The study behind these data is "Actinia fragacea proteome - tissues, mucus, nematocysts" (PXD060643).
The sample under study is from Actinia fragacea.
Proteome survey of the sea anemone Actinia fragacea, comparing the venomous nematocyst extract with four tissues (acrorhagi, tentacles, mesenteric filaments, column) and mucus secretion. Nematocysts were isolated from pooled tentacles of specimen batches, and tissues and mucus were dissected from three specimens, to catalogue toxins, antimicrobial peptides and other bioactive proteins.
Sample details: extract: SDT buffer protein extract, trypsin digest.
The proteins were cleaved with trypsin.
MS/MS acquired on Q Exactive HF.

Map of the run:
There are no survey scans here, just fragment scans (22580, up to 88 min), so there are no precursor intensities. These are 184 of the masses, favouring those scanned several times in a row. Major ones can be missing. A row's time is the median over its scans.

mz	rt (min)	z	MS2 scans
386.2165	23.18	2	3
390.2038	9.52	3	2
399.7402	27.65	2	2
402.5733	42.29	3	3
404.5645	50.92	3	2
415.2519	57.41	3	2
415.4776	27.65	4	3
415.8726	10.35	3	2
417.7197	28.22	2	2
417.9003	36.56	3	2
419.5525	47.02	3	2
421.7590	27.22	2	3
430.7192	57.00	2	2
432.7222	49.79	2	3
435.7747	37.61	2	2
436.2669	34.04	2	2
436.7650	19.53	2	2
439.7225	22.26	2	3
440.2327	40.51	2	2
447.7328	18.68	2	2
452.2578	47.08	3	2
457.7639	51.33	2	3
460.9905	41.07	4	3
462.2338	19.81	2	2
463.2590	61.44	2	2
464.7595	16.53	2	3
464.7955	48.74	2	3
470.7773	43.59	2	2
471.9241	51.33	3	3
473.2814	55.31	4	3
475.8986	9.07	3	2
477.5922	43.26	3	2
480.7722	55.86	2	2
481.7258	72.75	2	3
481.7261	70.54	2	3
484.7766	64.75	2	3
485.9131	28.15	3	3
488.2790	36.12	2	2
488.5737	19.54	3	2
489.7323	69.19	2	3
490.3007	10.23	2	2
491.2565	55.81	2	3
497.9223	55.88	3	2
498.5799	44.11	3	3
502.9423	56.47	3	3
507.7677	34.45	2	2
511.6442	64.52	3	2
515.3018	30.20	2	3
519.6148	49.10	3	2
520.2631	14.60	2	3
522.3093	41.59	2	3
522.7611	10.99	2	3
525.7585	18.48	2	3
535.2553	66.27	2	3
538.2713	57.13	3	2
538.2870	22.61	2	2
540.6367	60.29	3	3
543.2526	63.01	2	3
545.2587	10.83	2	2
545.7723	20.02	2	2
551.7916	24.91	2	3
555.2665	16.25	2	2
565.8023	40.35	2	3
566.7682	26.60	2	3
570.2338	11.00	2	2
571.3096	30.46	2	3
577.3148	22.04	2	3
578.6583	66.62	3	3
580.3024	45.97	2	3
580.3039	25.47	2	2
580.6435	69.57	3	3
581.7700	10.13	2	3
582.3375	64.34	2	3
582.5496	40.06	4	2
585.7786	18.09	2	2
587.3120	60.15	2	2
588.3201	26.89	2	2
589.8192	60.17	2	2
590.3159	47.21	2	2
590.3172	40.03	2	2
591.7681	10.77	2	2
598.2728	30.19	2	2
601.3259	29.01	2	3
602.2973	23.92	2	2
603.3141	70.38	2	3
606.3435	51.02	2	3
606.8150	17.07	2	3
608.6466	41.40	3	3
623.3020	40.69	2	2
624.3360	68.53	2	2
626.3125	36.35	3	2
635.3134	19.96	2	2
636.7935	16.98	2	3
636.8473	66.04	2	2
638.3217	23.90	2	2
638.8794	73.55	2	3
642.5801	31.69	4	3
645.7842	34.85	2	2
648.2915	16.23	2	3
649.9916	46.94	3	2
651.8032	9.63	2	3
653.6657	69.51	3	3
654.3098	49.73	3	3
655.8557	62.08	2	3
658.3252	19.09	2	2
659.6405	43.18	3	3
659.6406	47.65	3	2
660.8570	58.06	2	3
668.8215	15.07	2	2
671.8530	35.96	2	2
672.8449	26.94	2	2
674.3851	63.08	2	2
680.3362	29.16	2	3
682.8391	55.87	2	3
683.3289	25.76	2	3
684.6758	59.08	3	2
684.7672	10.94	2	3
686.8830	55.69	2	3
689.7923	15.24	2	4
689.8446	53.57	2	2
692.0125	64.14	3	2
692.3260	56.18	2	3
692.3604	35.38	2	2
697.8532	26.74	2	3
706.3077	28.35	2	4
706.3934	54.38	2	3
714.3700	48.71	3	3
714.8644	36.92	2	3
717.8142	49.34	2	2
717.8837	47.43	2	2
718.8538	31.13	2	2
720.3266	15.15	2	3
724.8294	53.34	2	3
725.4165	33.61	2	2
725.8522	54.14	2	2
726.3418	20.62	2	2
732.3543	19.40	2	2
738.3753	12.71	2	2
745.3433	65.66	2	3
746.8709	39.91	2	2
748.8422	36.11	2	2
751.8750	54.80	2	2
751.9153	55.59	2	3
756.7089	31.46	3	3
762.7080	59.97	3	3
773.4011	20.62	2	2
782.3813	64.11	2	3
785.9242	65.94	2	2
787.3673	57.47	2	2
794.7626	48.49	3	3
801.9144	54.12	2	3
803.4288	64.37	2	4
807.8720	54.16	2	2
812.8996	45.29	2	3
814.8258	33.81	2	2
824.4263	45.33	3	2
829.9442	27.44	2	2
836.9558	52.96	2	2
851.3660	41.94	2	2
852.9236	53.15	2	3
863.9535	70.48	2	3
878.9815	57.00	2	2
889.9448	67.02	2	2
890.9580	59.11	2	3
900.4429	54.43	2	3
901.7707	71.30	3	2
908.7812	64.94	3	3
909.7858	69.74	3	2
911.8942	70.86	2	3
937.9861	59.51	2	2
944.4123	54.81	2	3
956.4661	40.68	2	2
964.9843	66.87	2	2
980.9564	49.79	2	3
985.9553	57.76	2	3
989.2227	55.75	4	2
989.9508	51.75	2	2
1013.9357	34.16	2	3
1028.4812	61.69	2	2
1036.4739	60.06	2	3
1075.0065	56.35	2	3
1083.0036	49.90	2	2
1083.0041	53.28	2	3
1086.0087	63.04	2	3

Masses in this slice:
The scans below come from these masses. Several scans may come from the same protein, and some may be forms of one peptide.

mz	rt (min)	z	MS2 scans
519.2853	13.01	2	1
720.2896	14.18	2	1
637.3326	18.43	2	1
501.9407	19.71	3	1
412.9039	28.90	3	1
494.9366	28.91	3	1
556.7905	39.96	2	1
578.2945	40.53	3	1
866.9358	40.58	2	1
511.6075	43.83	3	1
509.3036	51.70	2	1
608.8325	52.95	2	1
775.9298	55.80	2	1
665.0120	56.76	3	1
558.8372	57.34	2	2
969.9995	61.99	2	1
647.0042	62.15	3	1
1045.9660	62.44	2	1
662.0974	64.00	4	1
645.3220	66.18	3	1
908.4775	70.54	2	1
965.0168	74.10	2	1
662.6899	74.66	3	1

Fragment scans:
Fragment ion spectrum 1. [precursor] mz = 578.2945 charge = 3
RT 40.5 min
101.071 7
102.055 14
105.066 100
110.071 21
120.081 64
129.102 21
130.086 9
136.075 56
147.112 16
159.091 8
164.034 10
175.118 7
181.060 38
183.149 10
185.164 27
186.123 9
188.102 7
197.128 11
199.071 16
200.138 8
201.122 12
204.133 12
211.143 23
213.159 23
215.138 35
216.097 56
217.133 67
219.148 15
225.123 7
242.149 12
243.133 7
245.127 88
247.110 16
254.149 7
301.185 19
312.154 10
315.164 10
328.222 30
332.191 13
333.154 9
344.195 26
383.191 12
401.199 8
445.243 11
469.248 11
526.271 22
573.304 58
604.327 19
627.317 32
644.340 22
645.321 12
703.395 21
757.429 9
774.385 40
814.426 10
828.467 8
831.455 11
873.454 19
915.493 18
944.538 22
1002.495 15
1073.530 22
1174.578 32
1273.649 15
Fragment matches: 147.112 -> y1 +K, 204.133 -> y2 +G, 332.191 -> y3 +Q, 469.248 -> y4 +H, 526.271 -> y5 +G, 627.317 -> y6 +T, 774.385 -> y7 +F, 873.454 -> y8 +V, 1002.495 -> y9 +E, 1073.530 -> y10 +A, 1174.578 -> y11 +T, 1273.649 -> y12 +V, 216.097 -> b2 +SQ, 129.102 -> y1-H2O, 130.086 -> y1-NH3, 186.123 -> y2-H2O, 315.164 -> y3-NH3, 199.071 -> b2-NH3, 188.102 -> a2, 344.195 -> int(PFV), 401.199 -> int(VTAE), 445.243 -> int(PFVT), 645.321 -> int(PFVTAE), 101.071 -> Imm-Q, 102.055 -> Imm-E, 110.071 -> Imm-H, 120.081 -> Imm-F
Match: SQPFVTAEVFTGHQGK
Match confidence: 99%

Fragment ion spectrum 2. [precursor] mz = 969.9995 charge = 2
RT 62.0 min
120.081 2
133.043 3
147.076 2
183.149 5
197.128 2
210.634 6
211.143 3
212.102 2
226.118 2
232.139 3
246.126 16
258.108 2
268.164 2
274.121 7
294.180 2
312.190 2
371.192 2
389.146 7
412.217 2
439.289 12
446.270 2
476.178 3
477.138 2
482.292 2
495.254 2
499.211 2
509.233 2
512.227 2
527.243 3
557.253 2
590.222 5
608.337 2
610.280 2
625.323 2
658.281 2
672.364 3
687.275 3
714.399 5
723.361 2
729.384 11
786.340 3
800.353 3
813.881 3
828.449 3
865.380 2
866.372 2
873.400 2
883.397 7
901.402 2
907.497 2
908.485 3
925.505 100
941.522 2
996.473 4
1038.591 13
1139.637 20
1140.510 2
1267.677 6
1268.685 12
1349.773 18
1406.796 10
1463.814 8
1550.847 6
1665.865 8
Fragment matches: 232.139 -> y2 +GR, 446.270 -> y4 +TL, 672.364 -> y6 +PE, 729.384 -> y7 +G, 828.449 -> y8 +V, 925.505 -> y9 +P, 1038.591 -> y10 +I, 1139.637 -> y11 +T, 1349.773 -> y13 +PI, 1406.796 -> y14 +G, 1463.814 -> y15 +G, 1550.847 -> y16 +S, 1665.865 -> y17 +D, 274.121 -> b2 +C(+57.02)I, 389.146 -> b3 +D, 476.178 -> b4 +S, 590.222 -> b6 +GG, 687.275 -> b7 +P, 800.353 -> b8 +I, 901.402 -> b9 +T, 907.497 -> y9-H2O, 908.485 -> y9-NH3, 883.397 -> b9-H2O, 996.473 -> b10-H2O, 133.043 -> a1, 246.126 -> a2, 183.149 -> int(PI-CO), 197.128 -> int(PV), 211.143 -> int(PI), 212.102 -> int(GGP), 268.164 -> int(GPI), 294.180 -> int(PIT-H2O), 312.190 -> int(PIT)
Match: C(+57.02)IDSGGPITIPVGPETLGR
Match confidence: 99%

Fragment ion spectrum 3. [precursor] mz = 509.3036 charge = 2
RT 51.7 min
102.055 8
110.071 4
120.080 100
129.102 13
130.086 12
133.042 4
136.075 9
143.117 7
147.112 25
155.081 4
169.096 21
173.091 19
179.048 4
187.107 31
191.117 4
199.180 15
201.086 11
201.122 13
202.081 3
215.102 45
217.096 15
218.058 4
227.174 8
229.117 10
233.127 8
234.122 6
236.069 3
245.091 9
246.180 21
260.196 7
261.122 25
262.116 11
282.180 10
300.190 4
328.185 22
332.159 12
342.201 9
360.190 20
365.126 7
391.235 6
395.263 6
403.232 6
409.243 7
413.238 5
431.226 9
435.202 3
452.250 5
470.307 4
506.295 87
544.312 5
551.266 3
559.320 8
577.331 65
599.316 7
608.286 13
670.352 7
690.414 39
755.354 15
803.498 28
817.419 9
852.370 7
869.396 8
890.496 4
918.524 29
Fragment matches: 147.112 -> y1 +K, 246.180 -> y2 +V, 409.243 -> y3 +Y, 506.295 -> y4 +P, 577.331 -> y5 +A, 690.414 -> y6 +L, 803.498 -> y7 +L, 918.524 -> y8 +D, 215.102 -> b2 +VD, 328.185 -> b3 +L, 129.102 -> y1-H2O, 130.086 -> y1-NH3, 391.235 -> y3-H2O, 187.107 -> a2, 300.190 -> a3, 169.096 -> int(AP), 199.180 -> int(LL-CO), 201.122 -> int(DL-CO), 227.174 -> int(LL), 229.117 -> int(DL), 233.127 -> int(PY-CO), 261.122 -> int(PY), 282.180 -> int(LAP), 332.159 -> int(APY), 342.201 -> int(DLL), 360.190 -> int(PYV), 395.263 -> int(LLAP), 413.238 -> int(DLLA), 431.226 -> int(APYV), 136.075 -> Imm-Y
Match: VDLLAPYVK
Match confidence: 99%

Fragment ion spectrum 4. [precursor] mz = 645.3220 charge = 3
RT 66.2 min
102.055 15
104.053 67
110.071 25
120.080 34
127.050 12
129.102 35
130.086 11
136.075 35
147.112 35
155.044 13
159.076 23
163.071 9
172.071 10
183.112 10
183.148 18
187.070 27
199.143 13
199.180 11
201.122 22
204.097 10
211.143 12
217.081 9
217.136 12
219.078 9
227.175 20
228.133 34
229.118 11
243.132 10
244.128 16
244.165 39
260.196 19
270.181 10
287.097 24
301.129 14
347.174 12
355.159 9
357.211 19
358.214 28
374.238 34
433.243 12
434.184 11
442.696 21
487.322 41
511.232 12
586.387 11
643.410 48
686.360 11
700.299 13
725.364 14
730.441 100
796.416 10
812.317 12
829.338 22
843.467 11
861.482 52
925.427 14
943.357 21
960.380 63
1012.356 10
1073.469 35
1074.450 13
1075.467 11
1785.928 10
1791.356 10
Fragment matches: 147.112 -> y1 +K, 260.196 -> y2 +L, 374.238 -> y3 +N, 487.322 -> y4 +I, 244.165 -> y4++, 586.387 -> y5 +V, 643.410 -> y6 +G, 730.441 -> y7 +S, 861.482 -> y8 +M, 686.360 -> y12++, 172.071 -> b2 +GN, 287.097 -> b3 +D, 700.299 -> b6 +LYH, 829.338 -> b7 +E, 960.380 -> b8 +M, 1073.469 -> b9 +I, 129.102 -> y1-H2O, 130.086 -> y1-NH3, 357.211 -> y3-NH3, 843.467 -> y8-H2O, 155.044 -> b2-NH3, 812.317 -> b7-NH3, 943.357 -> b8-NH3, 201.122 -> int(DL-CO), 219.078 -> int(MS), 228.133 -> int(IN), 229.118 -> int(DL), 244.128 -> int(SGV), 270.181 -> int(GVI), 301.129 -> int(YH), 511.232 -> int(HEMI), 102.055 -> Imm-E, 104.053 -> Imm-M, 110.071 -> Imm-H, 136.075 -> Imm-Y
Match: GNDLYHEMIMSGVINLK
Match confidence: 99%

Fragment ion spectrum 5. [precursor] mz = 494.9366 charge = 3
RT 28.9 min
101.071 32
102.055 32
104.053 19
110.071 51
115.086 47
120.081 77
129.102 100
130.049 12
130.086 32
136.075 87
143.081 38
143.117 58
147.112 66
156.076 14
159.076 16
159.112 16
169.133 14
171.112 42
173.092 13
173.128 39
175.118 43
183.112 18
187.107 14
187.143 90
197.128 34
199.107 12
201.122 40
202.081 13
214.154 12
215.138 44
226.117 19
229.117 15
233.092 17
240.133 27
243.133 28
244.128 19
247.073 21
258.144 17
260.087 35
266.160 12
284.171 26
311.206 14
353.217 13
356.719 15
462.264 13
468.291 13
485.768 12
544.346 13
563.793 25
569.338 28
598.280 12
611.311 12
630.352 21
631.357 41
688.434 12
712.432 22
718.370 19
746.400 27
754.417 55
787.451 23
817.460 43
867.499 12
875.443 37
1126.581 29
Fragment matches: 147.112 -> y1 +K, 284.171 -> y2 +H, 468.291 -> y4 +AL, 569.338 -> y5 +T, 754.417 -> y7 +GQ, 867.499 -> y8 +L, 1126.581 -> y11 +SGD, 563.793 -> y11++, 143.081 -> b2 +AA, 244.128 -> b3 +T, 129.102 -> y1-H2O, 130.086 -> y1-NH3, 266.160 -> y2-H2O, 226.117 -> b3-H2O, 598.280 -> b7-H2O, 115.086 -> a2, 240.133 -> int(ISG-H2O), 258.144 -> int(ISG), 260.087 -> int(SGD), 101.071 -> Imm-Q, 110.071 -> Imm-H
Match: AATISGDLGQTALHK
Match confidence: 99%

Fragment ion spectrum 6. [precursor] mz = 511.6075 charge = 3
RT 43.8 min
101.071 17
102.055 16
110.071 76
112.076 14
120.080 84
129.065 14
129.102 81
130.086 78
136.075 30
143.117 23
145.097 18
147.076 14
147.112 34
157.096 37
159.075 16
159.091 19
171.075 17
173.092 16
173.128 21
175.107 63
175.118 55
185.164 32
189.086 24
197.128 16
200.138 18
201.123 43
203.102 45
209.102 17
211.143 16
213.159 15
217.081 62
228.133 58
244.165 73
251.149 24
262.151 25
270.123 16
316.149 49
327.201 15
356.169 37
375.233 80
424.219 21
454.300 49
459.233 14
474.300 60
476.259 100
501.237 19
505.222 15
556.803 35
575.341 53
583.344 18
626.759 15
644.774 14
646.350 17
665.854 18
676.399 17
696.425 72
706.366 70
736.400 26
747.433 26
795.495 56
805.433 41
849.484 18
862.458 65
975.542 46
Fragment matches: 175.118 -> y1 +R, 262.151 -> y2 +S, 375.233 -> y3 +L, 474.300 -> y4 +V, 676.399 -> y6 +TT, 747.433 -> y7 +A, 862.458 -> y8 +D, 975.542 -> y9 +L, 556.803 -> y10++ +H, 665.854 -> y12++ +FA, 203.102 -> b2 +TT, 175.107 -> a2, 356.169 -> int(FAH), 110.071 -> Imm-H, 120.080 -> Imm-F
Match: TTFAHLDATTVLSR
Match confidence: 99%

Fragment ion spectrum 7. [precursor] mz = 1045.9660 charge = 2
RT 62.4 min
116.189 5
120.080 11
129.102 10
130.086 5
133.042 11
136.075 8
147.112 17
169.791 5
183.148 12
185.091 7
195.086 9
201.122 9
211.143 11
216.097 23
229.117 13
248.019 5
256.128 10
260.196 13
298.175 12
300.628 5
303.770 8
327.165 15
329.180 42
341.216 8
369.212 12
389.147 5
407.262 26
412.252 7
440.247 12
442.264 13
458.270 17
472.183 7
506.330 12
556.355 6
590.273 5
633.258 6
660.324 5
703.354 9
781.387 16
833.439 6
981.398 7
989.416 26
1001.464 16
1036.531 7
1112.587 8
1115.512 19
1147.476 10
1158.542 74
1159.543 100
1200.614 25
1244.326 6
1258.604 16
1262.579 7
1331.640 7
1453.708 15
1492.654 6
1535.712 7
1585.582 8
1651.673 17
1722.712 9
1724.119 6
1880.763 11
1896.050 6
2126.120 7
Fragment matches: 147.112 -> y1 +K, 260.196 -> y2 +L, 407.262 -> y3 +F, 506.330 -> y4 +V, 781.387 -> y6 +C(+57.02)D, 1001.464 -> y8 +GY, 1115.512 -> y9 +N, 1262.579 -> y10 +F, 1651.673 -> y13 +C(+57.02)DN, 1722.712 -> y14 +A, 1880.763 -> y16 +SA, 989.416 -> y17++ +P, 211.143 -> b2 +LP, 298.175 -> b3 +S, 369.212 -> b4 +A, 440.247 -> b5 +A, 1147.476 -> b11, 1585.582 -> b14 +YC(+57.02)D, 129.102 -> y1-H2O, 130.086 -> y1-NH3, 183.148 -> a2, 341.216 -> a4, 412.252 -> a5, 256.128 -> int(PSA), 327.165 -> int(PSAA), 120.080 -> Imm-F, 133.042 -> Imm-C(cam), 136.075 -> Imm-Y
Match: LPSAAC(+57.02)DNFNGYC(+57.02)DVFLK
Match confidence: 99%

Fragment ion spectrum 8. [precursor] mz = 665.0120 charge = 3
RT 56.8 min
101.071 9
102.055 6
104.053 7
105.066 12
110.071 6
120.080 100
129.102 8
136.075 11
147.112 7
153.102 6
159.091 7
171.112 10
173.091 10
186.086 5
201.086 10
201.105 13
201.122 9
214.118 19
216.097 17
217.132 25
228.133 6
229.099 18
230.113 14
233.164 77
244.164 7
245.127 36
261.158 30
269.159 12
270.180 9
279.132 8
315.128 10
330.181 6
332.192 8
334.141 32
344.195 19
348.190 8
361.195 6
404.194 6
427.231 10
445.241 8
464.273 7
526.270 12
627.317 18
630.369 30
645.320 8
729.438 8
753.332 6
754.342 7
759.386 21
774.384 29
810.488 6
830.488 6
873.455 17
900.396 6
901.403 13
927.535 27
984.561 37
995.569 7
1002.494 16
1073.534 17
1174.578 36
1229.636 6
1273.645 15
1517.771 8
Compared with scan 1, the neutral mass is about 260.15 Da heavier. Recurring here: that scan's y5, y6, y7, y8, y9, y10, y11 and y12.
Fragment matches: 147.112 -> y1 +K, 332.192 -> y3 +QG, 526.270 -> y5 +GH, 627.317 -> y6 +T, 774.384 -> y7 +F, 873.455 -> y8 +V, 1002.494 -> y9 +E, 1073.534 -> y10 +A, 1174.578 -> y11 +T, 1273.645 -> y12 +V, 1517.771 -> y14 +PF, 759.386 -> y14++, 261.158 -> b2 +FL, 348.190 -> b3 +S, 129.102 -> y1-H2O, 330.181 -> b3-H2O, 233.164 -> a2, 173.091 -> int(TA), 186.086 -> int(QG), 201.086 -> int(AE), 201.122 -> int(LS), 216.097 -> int(SQ), 217.132 -> int(PF-CO), 245.127 -> int(PF), 344.195 -> int(PFV), 445.241 -> int(PFVT), 645.320 -> int(PFVTAE), 101.071 -> Imm-Q, 102.055 -> Imm-E, 110.071 -> Imm-H, 120.080 -> Imm-F
Match: FLSQPFVTAEVFTGHQGK
Match confidence: 99%

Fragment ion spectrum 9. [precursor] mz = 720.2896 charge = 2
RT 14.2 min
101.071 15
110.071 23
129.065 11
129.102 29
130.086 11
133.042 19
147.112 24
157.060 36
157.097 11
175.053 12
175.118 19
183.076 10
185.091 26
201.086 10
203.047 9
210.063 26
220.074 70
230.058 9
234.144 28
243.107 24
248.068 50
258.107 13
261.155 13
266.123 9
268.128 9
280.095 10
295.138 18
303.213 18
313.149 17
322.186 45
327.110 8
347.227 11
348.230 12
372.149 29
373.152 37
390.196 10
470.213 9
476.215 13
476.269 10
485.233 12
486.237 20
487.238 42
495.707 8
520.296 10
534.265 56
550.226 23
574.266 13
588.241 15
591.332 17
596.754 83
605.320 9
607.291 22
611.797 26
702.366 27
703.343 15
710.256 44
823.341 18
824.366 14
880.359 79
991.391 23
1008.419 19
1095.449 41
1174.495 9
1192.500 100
Fragment matches: 147.112 -> y1 +K, 390.196 -> y3 +NE, 550.226 -> y4 +C(+57.02), 710.256 -> y5 +C(+57.02), 823.341 -> y6 +L, 880.359 -> y7 +G, 1008.419 -> y8 +Q, 1095.449 -> y9 +S, 1192.500 -> y10 +P, 596.754 -> y10++, 248.068 -> b2 +C(+57.02)S, 129.102 -> y1-H2O, 130.086 -> y1-NH3, 991.391 -> y8-NH3, 495.707 -> y8-H2O++, 1174.495 -> y10-H2O, 588.241 -> y10-NH3++, 230.058 -> b2-H2O, 327.110 -> b3-H2O, 133.042 -> a1, 220.074 -> a2, 157.097 -> int(SP-CO), 185.091 -> int(SP), 295.138 -> int(PSQ-H2O), 313.149 -> int(PSQ), 101.071 -> Imm-Q
Match: C(+57.02)SPSQGLC(+57.02)C(+57.02)NEK
Match confidence: 99%

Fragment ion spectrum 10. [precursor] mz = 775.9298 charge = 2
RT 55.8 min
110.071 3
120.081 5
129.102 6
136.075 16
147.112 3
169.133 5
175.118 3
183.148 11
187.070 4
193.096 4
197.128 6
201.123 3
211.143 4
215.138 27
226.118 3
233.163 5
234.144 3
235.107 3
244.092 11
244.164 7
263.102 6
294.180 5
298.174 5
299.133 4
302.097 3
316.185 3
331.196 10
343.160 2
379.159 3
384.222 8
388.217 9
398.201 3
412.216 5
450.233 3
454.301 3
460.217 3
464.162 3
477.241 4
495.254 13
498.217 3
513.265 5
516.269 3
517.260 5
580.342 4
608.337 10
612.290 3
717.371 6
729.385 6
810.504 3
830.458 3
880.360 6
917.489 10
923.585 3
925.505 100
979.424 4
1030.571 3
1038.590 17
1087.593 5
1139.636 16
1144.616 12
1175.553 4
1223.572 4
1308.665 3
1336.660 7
Compared with scan 2, the neutral mass is about 388.14 Da lighter. Shared peaks include that scan's y7, y9, y10 and y11. Moved by the same mass: scan 2's b7 to 299.133 (b4 here), b8 to 412.216 (b5 here), b9 to 513.265 (b6 here).
Fragment matches: 175.118 -> y1 +R, 729.385 -> y7, 925.505 -> y9 +PV, 1038.590 -> y10 +I, 1139.636 -> y11 +T, 299.133 -> b4, 412.216 -> b5 +I, 513.265 -> b6 +T, 495.254 -> b6-H2O, 608.337 -> b7-H2O, 384.222 -> a5
Match: SGGPITIPVGPETLGR
Match confidence: 90%

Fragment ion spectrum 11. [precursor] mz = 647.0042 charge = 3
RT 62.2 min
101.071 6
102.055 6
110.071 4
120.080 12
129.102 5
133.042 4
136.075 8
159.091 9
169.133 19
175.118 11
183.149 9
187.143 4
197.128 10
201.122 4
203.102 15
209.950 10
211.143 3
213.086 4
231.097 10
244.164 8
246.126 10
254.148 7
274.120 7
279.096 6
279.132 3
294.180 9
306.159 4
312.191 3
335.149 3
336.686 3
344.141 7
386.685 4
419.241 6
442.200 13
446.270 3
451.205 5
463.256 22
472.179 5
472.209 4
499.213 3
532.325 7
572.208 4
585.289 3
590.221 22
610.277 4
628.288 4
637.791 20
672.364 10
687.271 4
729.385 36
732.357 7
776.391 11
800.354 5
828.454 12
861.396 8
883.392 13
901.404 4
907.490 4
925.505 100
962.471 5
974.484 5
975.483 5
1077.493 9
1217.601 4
The same neutral mass as scan 2, at another charge and at about the same time. The peaks in common include scan 2's b7, b8, b9, y4, y6, y7, y8 and y9.
Fragment matches: 175.118 -> y1 +R, 446.270 -> y4 +TLG, 672.364 -> y6 +PE, 336.686 -> y6++, 729.385 -> y7 +G, 828.454 -> y8 +V, 925.505 -> y9 +P, 463.256 -> y9++, 274.120 -> b2 +C(+57.02)I, 590.221 -> b6, 687.271 -> b7 +P, 800.354 -> b8 +I, 901.404 -> b9 +T, 907.490 -> y9-H2O, 572.208 -> b6-H2O, 883.392 -> b9-H2O, 133.042 -> a1, 246.126 -> a2, 169.133 -> int(PV-CO), 183.149 -> int(PI-CO), 197.128 -> int(PV), 203.102 -> int(ET-CO), 211.143 -> int(PI), 213.086 -> int(ET-H2O), 231.097 -> int(ET), 254.148 -> int(PVG), 294.180 -> int(PIT-H2O), 312.191 -> int(PIT), 102.055 -> Imm-E
Match: C(+57.02)IDSGGPITIPVGPETLGR
Match confidence: 99%

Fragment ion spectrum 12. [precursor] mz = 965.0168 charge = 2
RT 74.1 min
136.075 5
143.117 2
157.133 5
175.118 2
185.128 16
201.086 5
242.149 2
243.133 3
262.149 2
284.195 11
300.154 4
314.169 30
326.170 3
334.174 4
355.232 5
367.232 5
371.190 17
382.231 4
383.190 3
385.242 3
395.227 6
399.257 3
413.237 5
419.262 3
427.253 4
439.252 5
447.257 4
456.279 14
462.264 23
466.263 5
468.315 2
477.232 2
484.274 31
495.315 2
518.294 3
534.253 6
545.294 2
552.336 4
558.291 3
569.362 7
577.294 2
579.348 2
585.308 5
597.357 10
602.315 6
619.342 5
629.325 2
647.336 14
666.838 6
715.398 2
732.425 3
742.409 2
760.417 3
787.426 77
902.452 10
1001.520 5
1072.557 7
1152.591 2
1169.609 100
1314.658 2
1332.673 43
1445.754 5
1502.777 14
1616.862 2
Fragment matches: 175.118 -> y1 +R, 262.149 -> y2 +S, 462.264 -> y4 +SI, 577.294 -> y5 +D, 787.426 -> y7 +PL, 902.452 -> y8 +D, 1001.520 -> y9 +V, 1072.557 -> y10 +A, 1169.609 -> y11 +P, 585.308 -> y11++, 1332.673 -> y12 +Y, 666.838 -> y12++, 1445.754 -> y13 +I, 1502.777 -> y14 +G, 185.128 -> b2 +IA, 314.169 -> b3 +E, 427.253 -> b4 +L, 484.274 -> b5 +G, 597.357 -> b6 +I, 760.417 -> b7 +Y, 1152.591 -> y11-NH3, 1314.658 -> y12-H2O, 466.263 -> b5-H2O, 579.348 -> b6-H2O, 742.409 -> b7-H2O, 157.133 -> a2, 399.257 -> a4, 456.279 -> a5, 569.362 -> a6, 732.425 -> a7, 201.086 -> int(AE), 243.133 -> int(EL), 284.195 -> int(LGI), 300.154 -> int(ELG), 326.170 -> int(DPL), 334.174 -> int(GIY), 371.190 -> int(AELG), 383.190 -> int(PAVD), 413.237 -> int(ELGI), 447.257 -> int(LGIY), 136.075 -> Imm-Y
Match: IAELGIYPAVDPLDSISR
Match confidence: 99%

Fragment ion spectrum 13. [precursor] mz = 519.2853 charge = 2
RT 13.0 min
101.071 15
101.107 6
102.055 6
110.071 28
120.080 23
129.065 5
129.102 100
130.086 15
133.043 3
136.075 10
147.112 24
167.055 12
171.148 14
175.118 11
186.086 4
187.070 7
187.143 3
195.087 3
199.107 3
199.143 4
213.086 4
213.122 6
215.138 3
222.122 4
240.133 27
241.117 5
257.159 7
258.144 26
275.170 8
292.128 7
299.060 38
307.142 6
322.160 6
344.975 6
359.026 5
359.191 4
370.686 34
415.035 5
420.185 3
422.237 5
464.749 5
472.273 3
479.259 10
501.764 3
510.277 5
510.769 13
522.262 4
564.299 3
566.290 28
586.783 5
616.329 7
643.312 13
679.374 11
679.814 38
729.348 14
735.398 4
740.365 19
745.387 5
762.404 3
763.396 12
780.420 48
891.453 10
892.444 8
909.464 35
Fragment matches: 147.112 -> y1 +K, 275.170 -> y2 +Q, 422.237 -> y3 +F, 479.259 -> y4 +G, 240.133 -> y4++, 566.290 -> y5 +S, 679.374 -> y6 +I, 780.420 -> y7 +T, 909.464 -> y8 +E, 258.144 -> b2 +KE, 359.191 -> b3 +T, 472.273 -> b4 +I, 616.329 -> b6 +SG, 763.396 -> b7 +F, 891.453 -> b8 +Q, 129.102 -> y1-H2O, 130.086 -> y1-NH3, 257.159 -> y2-H2O, 762.404 -> y7-H2O, 892.444 -> y8-NH3, 241.117 -> b2-NH3, 745.387 -> b7-H2O, 101.107 -> a1, 735.398 -> a7, 510.277 -> p-H2O++, 510.769 -> p-NH3++, 187.143 -> int(TI-CO), 215.138 -> int(TI), 292.128 -> int(SGF), 420.185 -> int(SGFQ), 101.071 -> Imm-Q, 102.055 -> Imm-E, 120.080 -> Imm-F
Match: KETISGFQK
Match confidence: 99%

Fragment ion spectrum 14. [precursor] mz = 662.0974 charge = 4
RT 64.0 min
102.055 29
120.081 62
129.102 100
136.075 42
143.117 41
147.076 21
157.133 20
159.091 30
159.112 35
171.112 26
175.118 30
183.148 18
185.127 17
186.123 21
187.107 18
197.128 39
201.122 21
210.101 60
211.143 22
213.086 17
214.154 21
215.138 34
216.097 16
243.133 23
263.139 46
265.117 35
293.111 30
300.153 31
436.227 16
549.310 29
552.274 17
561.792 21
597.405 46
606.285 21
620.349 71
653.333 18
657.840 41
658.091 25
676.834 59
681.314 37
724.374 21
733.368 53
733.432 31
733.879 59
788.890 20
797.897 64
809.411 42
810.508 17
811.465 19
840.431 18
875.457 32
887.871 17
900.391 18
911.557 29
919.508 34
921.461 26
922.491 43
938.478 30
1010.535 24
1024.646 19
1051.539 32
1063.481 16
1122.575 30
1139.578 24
Fragment matches: 175.118 -> y1 +R, 552.274 -> y4 +EFT, 681.314 -> y5 +E, 809.411 -> y6 +K, 922.491 -> y7 +L, 1051.539 -> y8 +E, 1122.575 -> y9 +A, 561.792 -> y9++, 676.834 -> y11++ +TE, 733.368 -> y12++ +L, 797.897 -> y13++ +E, 938.478 -> b8, 724.374 -> y12-H2O++, 788.890 -> y13-H2O++, 921.461 -> b8-NH3, 214.154 -> a2, 657.840 -> p-NH3++++, 102.055 -> Imm-E, 120.081 -> Imm-F, 658.091 -> p-NH3++++ 13C
Match: QLIKPDDQLELTEAELKEEFTR
Match confidence: 99%

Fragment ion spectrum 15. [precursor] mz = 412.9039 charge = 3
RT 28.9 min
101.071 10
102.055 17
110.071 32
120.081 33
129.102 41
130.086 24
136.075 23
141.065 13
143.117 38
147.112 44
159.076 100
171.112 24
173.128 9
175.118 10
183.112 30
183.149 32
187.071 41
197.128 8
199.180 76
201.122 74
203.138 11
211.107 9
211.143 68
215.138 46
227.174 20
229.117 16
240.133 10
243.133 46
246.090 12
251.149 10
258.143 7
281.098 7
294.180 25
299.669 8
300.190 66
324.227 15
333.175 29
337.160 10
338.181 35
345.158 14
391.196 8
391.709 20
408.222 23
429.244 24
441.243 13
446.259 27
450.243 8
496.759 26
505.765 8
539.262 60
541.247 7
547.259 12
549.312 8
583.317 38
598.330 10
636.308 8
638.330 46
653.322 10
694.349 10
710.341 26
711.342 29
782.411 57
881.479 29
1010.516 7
Fragment matches: 147.112 -> y1 +K, 333.175 -> y3 +GE, 446.259 -> y4 +L, 583.317 -> y5 +H, 782.411 -> y7 +AQ, 391.709 -> y7++, 881.479 -> y8 +V, 441.243 -> y8++, 1010.516 -> y9 +E, 505.765 -> y9++, 227.174 -> b2 +IL, 129.102 -> y1-H2O, 130.086 -> y1-NH3, 258.143 -> y2-H2O, 694.349 -> y6-NH3, 496.759 -> y9-H2O++, 199.180 -> a2, 337.160 -> int(AQH), 450.243 -> int(AQHL), 101.071 -> Imm-Q, 102.055 -> Imm-E, 110.071 -> Imm-H
Match: ILEVAQHLGEK
Match confidence: 99%

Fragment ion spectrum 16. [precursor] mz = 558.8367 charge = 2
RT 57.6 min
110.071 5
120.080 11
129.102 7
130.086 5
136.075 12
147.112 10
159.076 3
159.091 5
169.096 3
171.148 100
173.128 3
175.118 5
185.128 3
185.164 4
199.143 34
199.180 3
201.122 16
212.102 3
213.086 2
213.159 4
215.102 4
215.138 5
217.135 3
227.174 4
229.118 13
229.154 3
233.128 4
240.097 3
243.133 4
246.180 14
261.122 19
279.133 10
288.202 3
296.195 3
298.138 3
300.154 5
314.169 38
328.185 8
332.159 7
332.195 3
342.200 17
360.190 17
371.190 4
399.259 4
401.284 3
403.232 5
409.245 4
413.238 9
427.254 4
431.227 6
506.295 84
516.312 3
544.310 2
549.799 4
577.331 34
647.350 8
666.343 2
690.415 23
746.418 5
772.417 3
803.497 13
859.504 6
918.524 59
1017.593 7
Relative to scan 3, the neutral mass is about 99.07 Da heavier. Shared peaks include that scan's y1, y2, y3, y4, y5, y6, y7 and y8. Shifted by that mass: that scan's b2 to 314.169 (b3 here), b3 to 427.254 (b4 here).
Fragment matches: 147.112 -> y1 +K, 246.180 -> y2 +V, 409.245 -> y3 +Y, 506.295 -> y4 +P, 577.331 -> y5 +A, 690.415 -> y6 +L, 803.497 -> y7 +L, 918.524 -> y8 +D, 1017.593 -> y9 +V, 199.143 -> b2 +VV, 314.169 -> b3 +D, 427.254 -> b4 +L, 129.102 -> y1-H2O, 130.086 -> y1-NH3, 229.154 -> y2-NH3, 171.148 -> a2, 399.259 -> a4, 169.096 -> int(AP), 185.128 -> int(LA), 199.180 -> int(LL-CO), 201.122 -> int(DL-CO), 215.102 -> int(VD), 227.174 -> int(LL), 229.118 -> int(DL), 233.128 -> int(PY-CO), 261.122 -> int(PY), 328.185 -> int(VDL), 332.159 -> int(APY), 342.200 -> int(DLL), 360.190 -> int(PYV), 413.238 -> int(DLLA), 431.227 -> int(APYV), 136.075 -> Imm-Y
Match: VVDLLAPYVK
Match confidence: 99%

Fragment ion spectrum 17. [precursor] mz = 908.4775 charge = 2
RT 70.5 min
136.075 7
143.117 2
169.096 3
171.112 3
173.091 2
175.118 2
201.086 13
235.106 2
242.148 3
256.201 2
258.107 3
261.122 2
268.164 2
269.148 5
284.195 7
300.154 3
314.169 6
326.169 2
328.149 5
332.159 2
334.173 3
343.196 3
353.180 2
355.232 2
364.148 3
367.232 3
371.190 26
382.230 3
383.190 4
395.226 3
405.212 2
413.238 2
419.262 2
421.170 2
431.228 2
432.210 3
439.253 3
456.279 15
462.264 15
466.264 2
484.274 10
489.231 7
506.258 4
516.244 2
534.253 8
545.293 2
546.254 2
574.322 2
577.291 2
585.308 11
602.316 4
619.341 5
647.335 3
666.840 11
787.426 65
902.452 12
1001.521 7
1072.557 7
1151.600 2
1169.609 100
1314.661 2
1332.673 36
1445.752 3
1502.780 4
Compared with scan 12, the neutral mass is about 113.08 Da lighter. Shared peaks include scan 12's y9, y10, y11, y11++, y12, y12++, y13 and y14. Moved by the same mass: scan 12's b3 to 201.086 (b2 here), b4 to 314.169 (b3 here), b5 to 371.190 (b4 here), b6 to 484.274 (b5 here), b7 to 647.335 (b6 here).
Fragment matches: 175.118 -> y1 +R, 462.264 -> y4 +SIS, 577.291 -> y5 +D, 787.426 -> y7 +PL, 902.452 -> y8 +D, 1001.521 -> y9 +V, 1072.557 -> y10 +A, 1169.609 -> y11 +P, 585.308 -> y11++, 1332.673 -> y12 +Y, 666.840 -> y12++, 1445.752 -> y13 +I, 1502.780 -> y14 +G, 201.086 -> b2 +AE, 314.169 -> b3 +L, 371.190 -> b4 +G, 484.274 -> b5 +I, 647.335 -> b6 +Y, 1151.600 -> y11-H2O, 1314.661 -> y12-H2O, 353.180 -> b4-H2O, 466.264 -> b5-H2O, 173.091 -> a2, 343.196 -> a4, 456.279 -> a5, 619.341 -> a6, 143.117 -> int(LG-CO), 169.096 -> int(PA), 171.112 -> int(LG), 261.122 -> int(YP), 268.164 -> int(PAV), 284.195 -> int(LGI), 300.154 -> int(ELG), 326.169 -> int(DPL), 332.159 -> int(YPA), 334.173 -> int(GIY), 383.190 -> int(PAVD), 413.238 -> int(ELGI), 431.228 -> int(GIYP), 136.075 -> Imm-Y
Match: AELGIYPAVDPLDSISR
Match confidence: 99%

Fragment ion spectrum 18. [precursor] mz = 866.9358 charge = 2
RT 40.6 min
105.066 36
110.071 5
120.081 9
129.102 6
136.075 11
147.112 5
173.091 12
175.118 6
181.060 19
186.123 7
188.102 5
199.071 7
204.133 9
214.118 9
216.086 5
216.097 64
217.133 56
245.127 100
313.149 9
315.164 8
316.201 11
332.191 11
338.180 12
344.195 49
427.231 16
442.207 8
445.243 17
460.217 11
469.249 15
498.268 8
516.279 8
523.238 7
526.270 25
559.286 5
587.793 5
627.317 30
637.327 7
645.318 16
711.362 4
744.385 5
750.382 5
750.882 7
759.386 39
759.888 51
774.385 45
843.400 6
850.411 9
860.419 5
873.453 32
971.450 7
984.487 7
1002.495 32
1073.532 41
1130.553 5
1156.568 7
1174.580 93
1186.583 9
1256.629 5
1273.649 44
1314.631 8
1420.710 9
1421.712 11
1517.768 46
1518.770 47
Same neutral mass as scan 1, in a different charge state and at about the same time. Shared peaks include scan 1's y5, y6, y7, y8, y9, y10, y11 and y12.
Fragment matches: 147.112 -> y1 +K, 204.133 -> y2 +G, 332.191 -> y3 +Q, 469.249 -> y4 +H, 526.270 -> y5 +G, 627.317 -> y6 +T, 774.385 -> y7 +F, 873.453 -> y8 +V, 1002.495 -> y9 +E, 1073.532 -> y10 +A, 1174.580 -> y11 +T, 587.793 -> y11++, 1273.649 -> y12 +V, 637.327 -> y12++, 1420.710 -> y13 +F, 1517.768 -> y14 +P, 759.386 -> y14++, 216.097 -> b2 +SQ, 313.149 -> b3 +P, 460.217 -> b4 +F, 559.286 -> b5 +V, 860.419 -> b8 +TAE, 129.102 -> y1-H2O, 186.123 -> y2-H2O, 315.164 -> y3-NH3, 984.487 -> y9-H2O, 1156.568 -> y11-H2O, 1256.629 -> y12-NH3, 750.382 -> y14-H2O++, 199.071 -> b2-NH3, 442.207 -> b4-H2O, 188.102 -> a2, 173.091 -> int(TA), 217.133 -> int(PF-CO), 245.127 -> int(PF), 344.195 -> int(PFV), 445.243 -> int(PFVT), 516.279 -> int(PFVTA), 645.318 -> int(PFVTAE), 110.071 -> Imm-H, 120.081 -> Imm-F, 750.882 -> y14-H2O++ 13C, 759.888 -> y14++ 13C, 1421.712 -> y13 13C, 1518.770 -> y14 13C
Match: SQPFVTAEVFTGHQGK
Match confidence: 99%

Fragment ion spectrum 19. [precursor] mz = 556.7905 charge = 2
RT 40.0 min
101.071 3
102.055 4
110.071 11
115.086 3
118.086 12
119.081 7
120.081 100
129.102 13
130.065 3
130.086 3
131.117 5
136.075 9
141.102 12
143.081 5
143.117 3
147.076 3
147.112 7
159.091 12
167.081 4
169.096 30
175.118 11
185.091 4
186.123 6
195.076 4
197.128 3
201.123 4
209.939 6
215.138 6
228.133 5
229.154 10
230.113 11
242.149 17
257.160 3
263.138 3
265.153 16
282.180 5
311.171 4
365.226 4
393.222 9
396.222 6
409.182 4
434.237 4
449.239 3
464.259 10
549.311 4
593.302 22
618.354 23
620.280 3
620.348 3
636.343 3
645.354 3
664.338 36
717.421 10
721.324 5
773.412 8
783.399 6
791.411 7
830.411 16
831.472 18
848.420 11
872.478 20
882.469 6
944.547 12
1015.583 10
Fragment matches: 118.086 -> y1 +V, 265.153 -> y2 +F, 449.239 -> y4 +PS, 143.081 -> b2 +AA, 393.222 -> b4 +IH, 464.259 -> b5 +A, 593.302 -> b6 +E, 664.338 -> b7 +A, 848.420 -> b9 +PS, 830.411 -> b9-H2O, 115.086 -> a2, 365.226 -> a4, 636.343 -> a7, 141.102 -> int(AP-CO), 167.081 -> int(PS-H2O), 169.096 -> int(AP), 185.091 -> int(PS), 409.182 -> int(HAEA), 102.055 -> Imm-E, 110.071 -> Imm-H, 120.081 -> Imm-F
Match: AAIHAEAPSFV
Match confidence: 99%

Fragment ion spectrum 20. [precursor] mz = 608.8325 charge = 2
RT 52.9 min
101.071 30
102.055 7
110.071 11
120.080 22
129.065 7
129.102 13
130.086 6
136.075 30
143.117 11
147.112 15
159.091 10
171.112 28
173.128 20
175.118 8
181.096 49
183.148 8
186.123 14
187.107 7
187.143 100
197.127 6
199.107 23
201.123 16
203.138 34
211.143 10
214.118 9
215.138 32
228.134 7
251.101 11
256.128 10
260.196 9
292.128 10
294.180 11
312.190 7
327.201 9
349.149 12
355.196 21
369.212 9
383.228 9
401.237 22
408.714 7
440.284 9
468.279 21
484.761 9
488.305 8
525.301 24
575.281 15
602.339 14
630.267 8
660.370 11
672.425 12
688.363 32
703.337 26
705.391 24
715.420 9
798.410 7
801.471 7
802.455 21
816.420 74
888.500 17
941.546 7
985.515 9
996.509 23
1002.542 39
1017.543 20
Fragment matches: 203.138 -> y2 +LA, 401.237 -> y4 +PT, 211.143 -> b2 +IP, 369.212 -> b4 +SA, 468.279 -> b5 +V, 525.301 -> b6 +G, 688.363 -> b7 +Y, 816.420 -> b8 +Q, 383.228 -> y4-H2O, 798.410 -> b8-H2O, 996.509 -> b10-H2O, 183.148 -> a2, 440.284 -> a5, 660.370 -> a7, 228.134 -> int(AVG), 256.128 -> int(PSA), 294.180 -> int(PTL-H2O), 312.190 -> int(PTL), 349.149 -> int(GYQ), 355.196 -> int(PSAV), 575.281 -> int(PSAVGY), 101.071 -> Imm-Q, 136.075 -> Imm-Y
Match: IPSAVGYQPTLA
Match confidence: 99%

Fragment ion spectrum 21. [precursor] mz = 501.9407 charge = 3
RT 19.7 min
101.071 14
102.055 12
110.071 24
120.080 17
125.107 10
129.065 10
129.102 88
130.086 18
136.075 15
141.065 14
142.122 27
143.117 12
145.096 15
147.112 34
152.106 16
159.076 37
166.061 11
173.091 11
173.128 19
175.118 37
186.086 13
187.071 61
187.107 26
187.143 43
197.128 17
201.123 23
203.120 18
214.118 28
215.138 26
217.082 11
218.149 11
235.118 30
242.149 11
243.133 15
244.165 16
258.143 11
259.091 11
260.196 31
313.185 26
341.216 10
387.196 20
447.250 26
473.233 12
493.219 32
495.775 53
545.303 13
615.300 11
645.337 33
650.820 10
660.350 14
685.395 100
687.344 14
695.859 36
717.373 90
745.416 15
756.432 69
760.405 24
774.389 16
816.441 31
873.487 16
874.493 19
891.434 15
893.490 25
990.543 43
Fragment matches: 175.118 -> y1 +R, 685.395 -> y6, 756.432 -> y7 +A, 893.490 -> y8 +H, 447.250 -> y8++, 990.543 -> y9 +P, 495.775 -> y9++, 645.337 -> y12++ +ANN, 695.859 -> y13++ +T, 215.138 -> b2 +LT, 687.344 -> y13-NH3++, 197.128 -> b2-H2O, 187.143 -> a2, 110.071 -> Imm-H
Match: LTANNPHAPSNIVR
Match confidence: 99%

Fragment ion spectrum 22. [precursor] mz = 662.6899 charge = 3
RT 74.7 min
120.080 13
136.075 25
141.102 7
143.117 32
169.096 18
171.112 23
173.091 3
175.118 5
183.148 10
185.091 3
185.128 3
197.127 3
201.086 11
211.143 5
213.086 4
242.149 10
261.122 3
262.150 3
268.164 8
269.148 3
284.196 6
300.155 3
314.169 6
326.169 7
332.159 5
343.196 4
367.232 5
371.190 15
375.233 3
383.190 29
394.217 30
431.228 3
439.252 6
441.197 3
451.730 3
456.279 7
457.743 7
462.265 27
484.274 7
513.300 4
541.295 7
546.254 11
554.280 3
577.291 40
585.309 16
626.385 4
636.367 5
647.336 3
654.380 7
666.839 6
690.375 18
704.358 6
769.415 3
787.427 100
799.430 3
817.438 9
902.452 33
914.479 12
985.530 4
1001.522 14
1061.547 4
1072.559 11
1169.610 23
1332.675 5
Relative to scan 12, this peptide measures about 57.03 Da heavier. Shared peaks include scan 12's y7, y8, y9, y10, y11, y11++, y12 and y12++. Shifted by that mass: scan 12's b2 to 242.149 (b3 here), b3 to 371.190 (b4 here), b4 to 484.274 (b5 here), b5 to 541.295 (b6 here), b6 to 654.380 (b7 here).
Fragment matches: 175.118 -> y1 +R, 262.150 -> y2 +S, 375.233 -> y3 +I, 462.265 -> y4 +S, 577.291 -> y5 +D, 690.375 -> y6 +L, 787.427 -> y7 +P, 394.217 -> y7++, 902.452 -> y8 +D, 451.730 -> y8++, 1001.522 -> y9 +V, 1072.559 -> y10 +A, 1169.610 -> y11 +P, 585.309 -> y11++, 1332.675 -> y12 +Y, 666.839 -> y12++, 171.112 -> b2 +GI, 242.149 -> b3 +A, 371.190 -> b4 +E, 484.274 -> b5 +L, 541.295 -> b6 +G, 654.380 -> b7 +I, 817.438 -> b8 +Y, 985.530 -> b10 +PA, 769.415 -> y7-H2O, 636.367 -> b7-H2O, 799.430 -> b8-H2O, 143.117 -> a2, 343.196 -> a4, 456.279 -> a5, 513.300 -> a6, 626.385 -> a7, 141.102 -> int(PA-CO), 169.096 -> int(PA), 173.091 -> int(AE-CO), 183.148 -> int(PL-CO), 185.091 -> int(DP-CO), 185.128 -> int(IA), 201.086 -> int(AE), 211.143 -> int(PL), 213.086 -> int(DP), 261.122 -> int(YP), 268.164 -> int(PAV), 284.196 -> int(LGI), 300.155 -> int(ELG), 314.169 -> int(IAE), 326.169 -> int(DPL), 332.159 -> int(YPA), 383.190 -> int(PAVD), 431.228 -> int(GIYP), 441.197 -> int(DPLD), 136.075 -> Imm-Y
Match: GIAELGIYPAVDPLDSISR
Match confidence: 99%

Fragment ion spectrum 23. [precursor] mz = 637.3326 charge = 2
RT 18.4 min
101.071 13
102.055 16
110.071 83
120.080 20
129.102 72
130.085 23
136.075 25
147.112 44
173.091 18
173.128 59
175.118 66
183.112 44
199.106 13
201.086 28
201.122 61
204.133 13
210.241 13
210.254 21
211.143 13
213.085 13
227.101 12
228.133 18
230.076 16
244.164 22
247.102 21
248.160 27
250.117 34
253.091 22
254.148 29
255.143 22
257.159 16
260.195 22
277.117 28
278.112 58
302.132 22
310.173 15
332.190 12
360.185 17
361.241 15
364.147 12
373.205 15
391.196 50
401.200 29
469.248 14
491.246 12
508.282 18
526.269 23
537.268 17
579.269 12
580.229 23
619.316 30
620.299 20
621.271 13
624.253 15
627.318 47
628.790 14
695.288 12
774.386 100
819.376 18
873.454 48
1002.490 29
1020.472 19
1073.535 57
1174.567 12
Relative to scan 18, this peptide measures about 459.21 Da lighter. The peaks in common include that scan's y4, y5, y6, y7, y8, y9, y10 and y11.
Fragment matches: 147.112 -> y1 +K, 204.133 -> y2 +G, 332.190 -> y3 +Q, 469.248 -> y4 +H, 526.269 -> y5 +G, 627.318 -> y6 +T, 774.386 -> y7 +F, 873.454 -> y8 +V, 1002.490 -> y9 +E, 1073.535 -> y10 +A, 537.268 -> y10++, 1174.567 -> y11 +T, 201.122 -> b2 +VT, 401.200 -> b4 +AE, 129.102 -> y1-H2O, 130.085 -> y1-NH3, 183.112 -> b2-H2O, 254.148 -> b3-H2O, 173.128 -> a2, 244.164 -> a3, 373.205 -> a4, 173.091 -> int(TA), 201.086 -> int(AE), 302.132 -> int(TAE), 101.071 -> Imm-Q, 102.055 -> Imm-E, 110.071 -> Imm-H, 120.080 -> Imm-F
Match: VTAEVFTGHQGK
Match confidence: 99%

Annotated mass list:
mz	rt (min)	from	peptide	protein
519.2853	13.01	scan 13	KETISGFQK	ATP synthase subunit beta (A0A6P8IV21)
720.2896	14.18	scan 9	C(+57.02)SPSQGLC(+57.02)C(+57.02)NEK	ADAM10 endopeptidase (A0A6P8J5X0)
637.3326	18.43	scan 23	VTAEVFTGHQGK	ATP synthase subunit beta (A0A6P8IV21)
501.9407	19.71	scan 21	LTANNPHAPSNIVR	Dynein intermediate chain 2, ciliary-like (A0A6P8HB73)
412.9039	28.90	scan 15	ILEVAQHLGEK	ATP synthase subunit beta (A0A6P8IV21)
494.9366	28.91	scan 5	AATISGDLGQTALHK	Uncharacterized protein LOC116287609 (A0A6P8HCB1)
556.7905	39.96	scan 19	AAIHAEAPSFV	ATP synthase subunit beta (A0A6P8IV21)
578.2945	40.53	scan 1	SQPFVTAEVFTGHQGK	ATP synthase subunit beta (A0A6P8IV21)
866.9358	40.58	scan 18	SQPFVTAEVFTGHQGK	ATP synthase subunit beta (A0A6P8IV21)
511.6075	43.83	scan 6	TTFAHLDATTVLSR	ATP synthase subunit beta (A0A6P8IV21)
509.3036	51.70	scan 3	VDLLAPYVK	ATP synthase subunit beta (A0A6P8IV21)
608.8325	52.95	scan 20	IPSAVGYQPTLA	ATP synthase subunit beta (A0A6P8IV21)
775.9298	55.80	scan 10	SGGPITIPVGPETLGR	ATP synthase subunit beta (A0A6P8IV21)
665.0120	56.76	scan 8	FLSQPFVTAEVFTGHQGK	ATP synthase subunit beta (A0A6P8IV21)
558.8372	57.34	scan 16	VVDLLAPYVK	ATP synthase subunit beta (A0A6P8IV21)
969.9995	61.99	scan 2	C(+57.02)IDSGGPITIPVGPETLGR	ATP synthase subunit beta (A0A6P8IV21)
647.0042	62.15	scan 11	C(+57.02)IDSGGPITIPVGPETLGR	ATP synthase subunit beta (A0A6P8IV21)
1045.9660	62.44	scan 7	LPSAAC(+57.02)DNFNGYC(+57.02)DVFLK	ADAM10 endopeptidase (A0A6P8J5X0)
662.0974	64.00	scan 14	QLIKPDDQLELTEAELKEEFTR	Dynein intermediate chain 2, ciliary-like (A0A6P8HB73)
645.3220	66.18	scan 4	GNDLYHEMIMSGVINLK	ATP synthase subunit beta (A0A6P8IV21)
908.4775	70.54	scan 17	AELGIYPAVDPLDSISR	ATP synthase subunit beta (A0A6P8IV21)
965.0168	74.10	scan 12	IAELGIYPAVDPLDSISR	ATP synthase subunit beta (A0A6P8IV21)
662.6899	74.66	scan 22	GIAELGIYPAVDPLDSISR	ATP synthase subunit beta (A0A6P8IV21)

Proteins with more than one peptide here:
- Scans 1, 2, 3, 4, 6, 8, 10, 11, 12, 13, 15, 16, 17, 18, 19, 20, 22 and 23: 16 peptides of ATP synthase subunit beta (LOC116305101, A0A6P8IV21, Actinia tenebrosa). These scans cover residues 124-134, 153-171, 192-202, 217-226, 271-287, 353-364, 402-434, 491-508 and 513-521 of its 556 residues.
- Scans 7 and 9: 2 peptides of ADAM10 endopeptidase (LOC116308772, A0A6P8J5X0, Actinia tenebrosa). These scans cover residues 502-513 and 621-638 of its 760 residues.
- Scans 14 and 21: 2 peptides of Dynein intermediate chain 2, ciliary-like (LOC116287389, A0A6P8HB73, Actinia tenebrosa). These scans cover residues 58-79 and 81-94 of its 691 residues.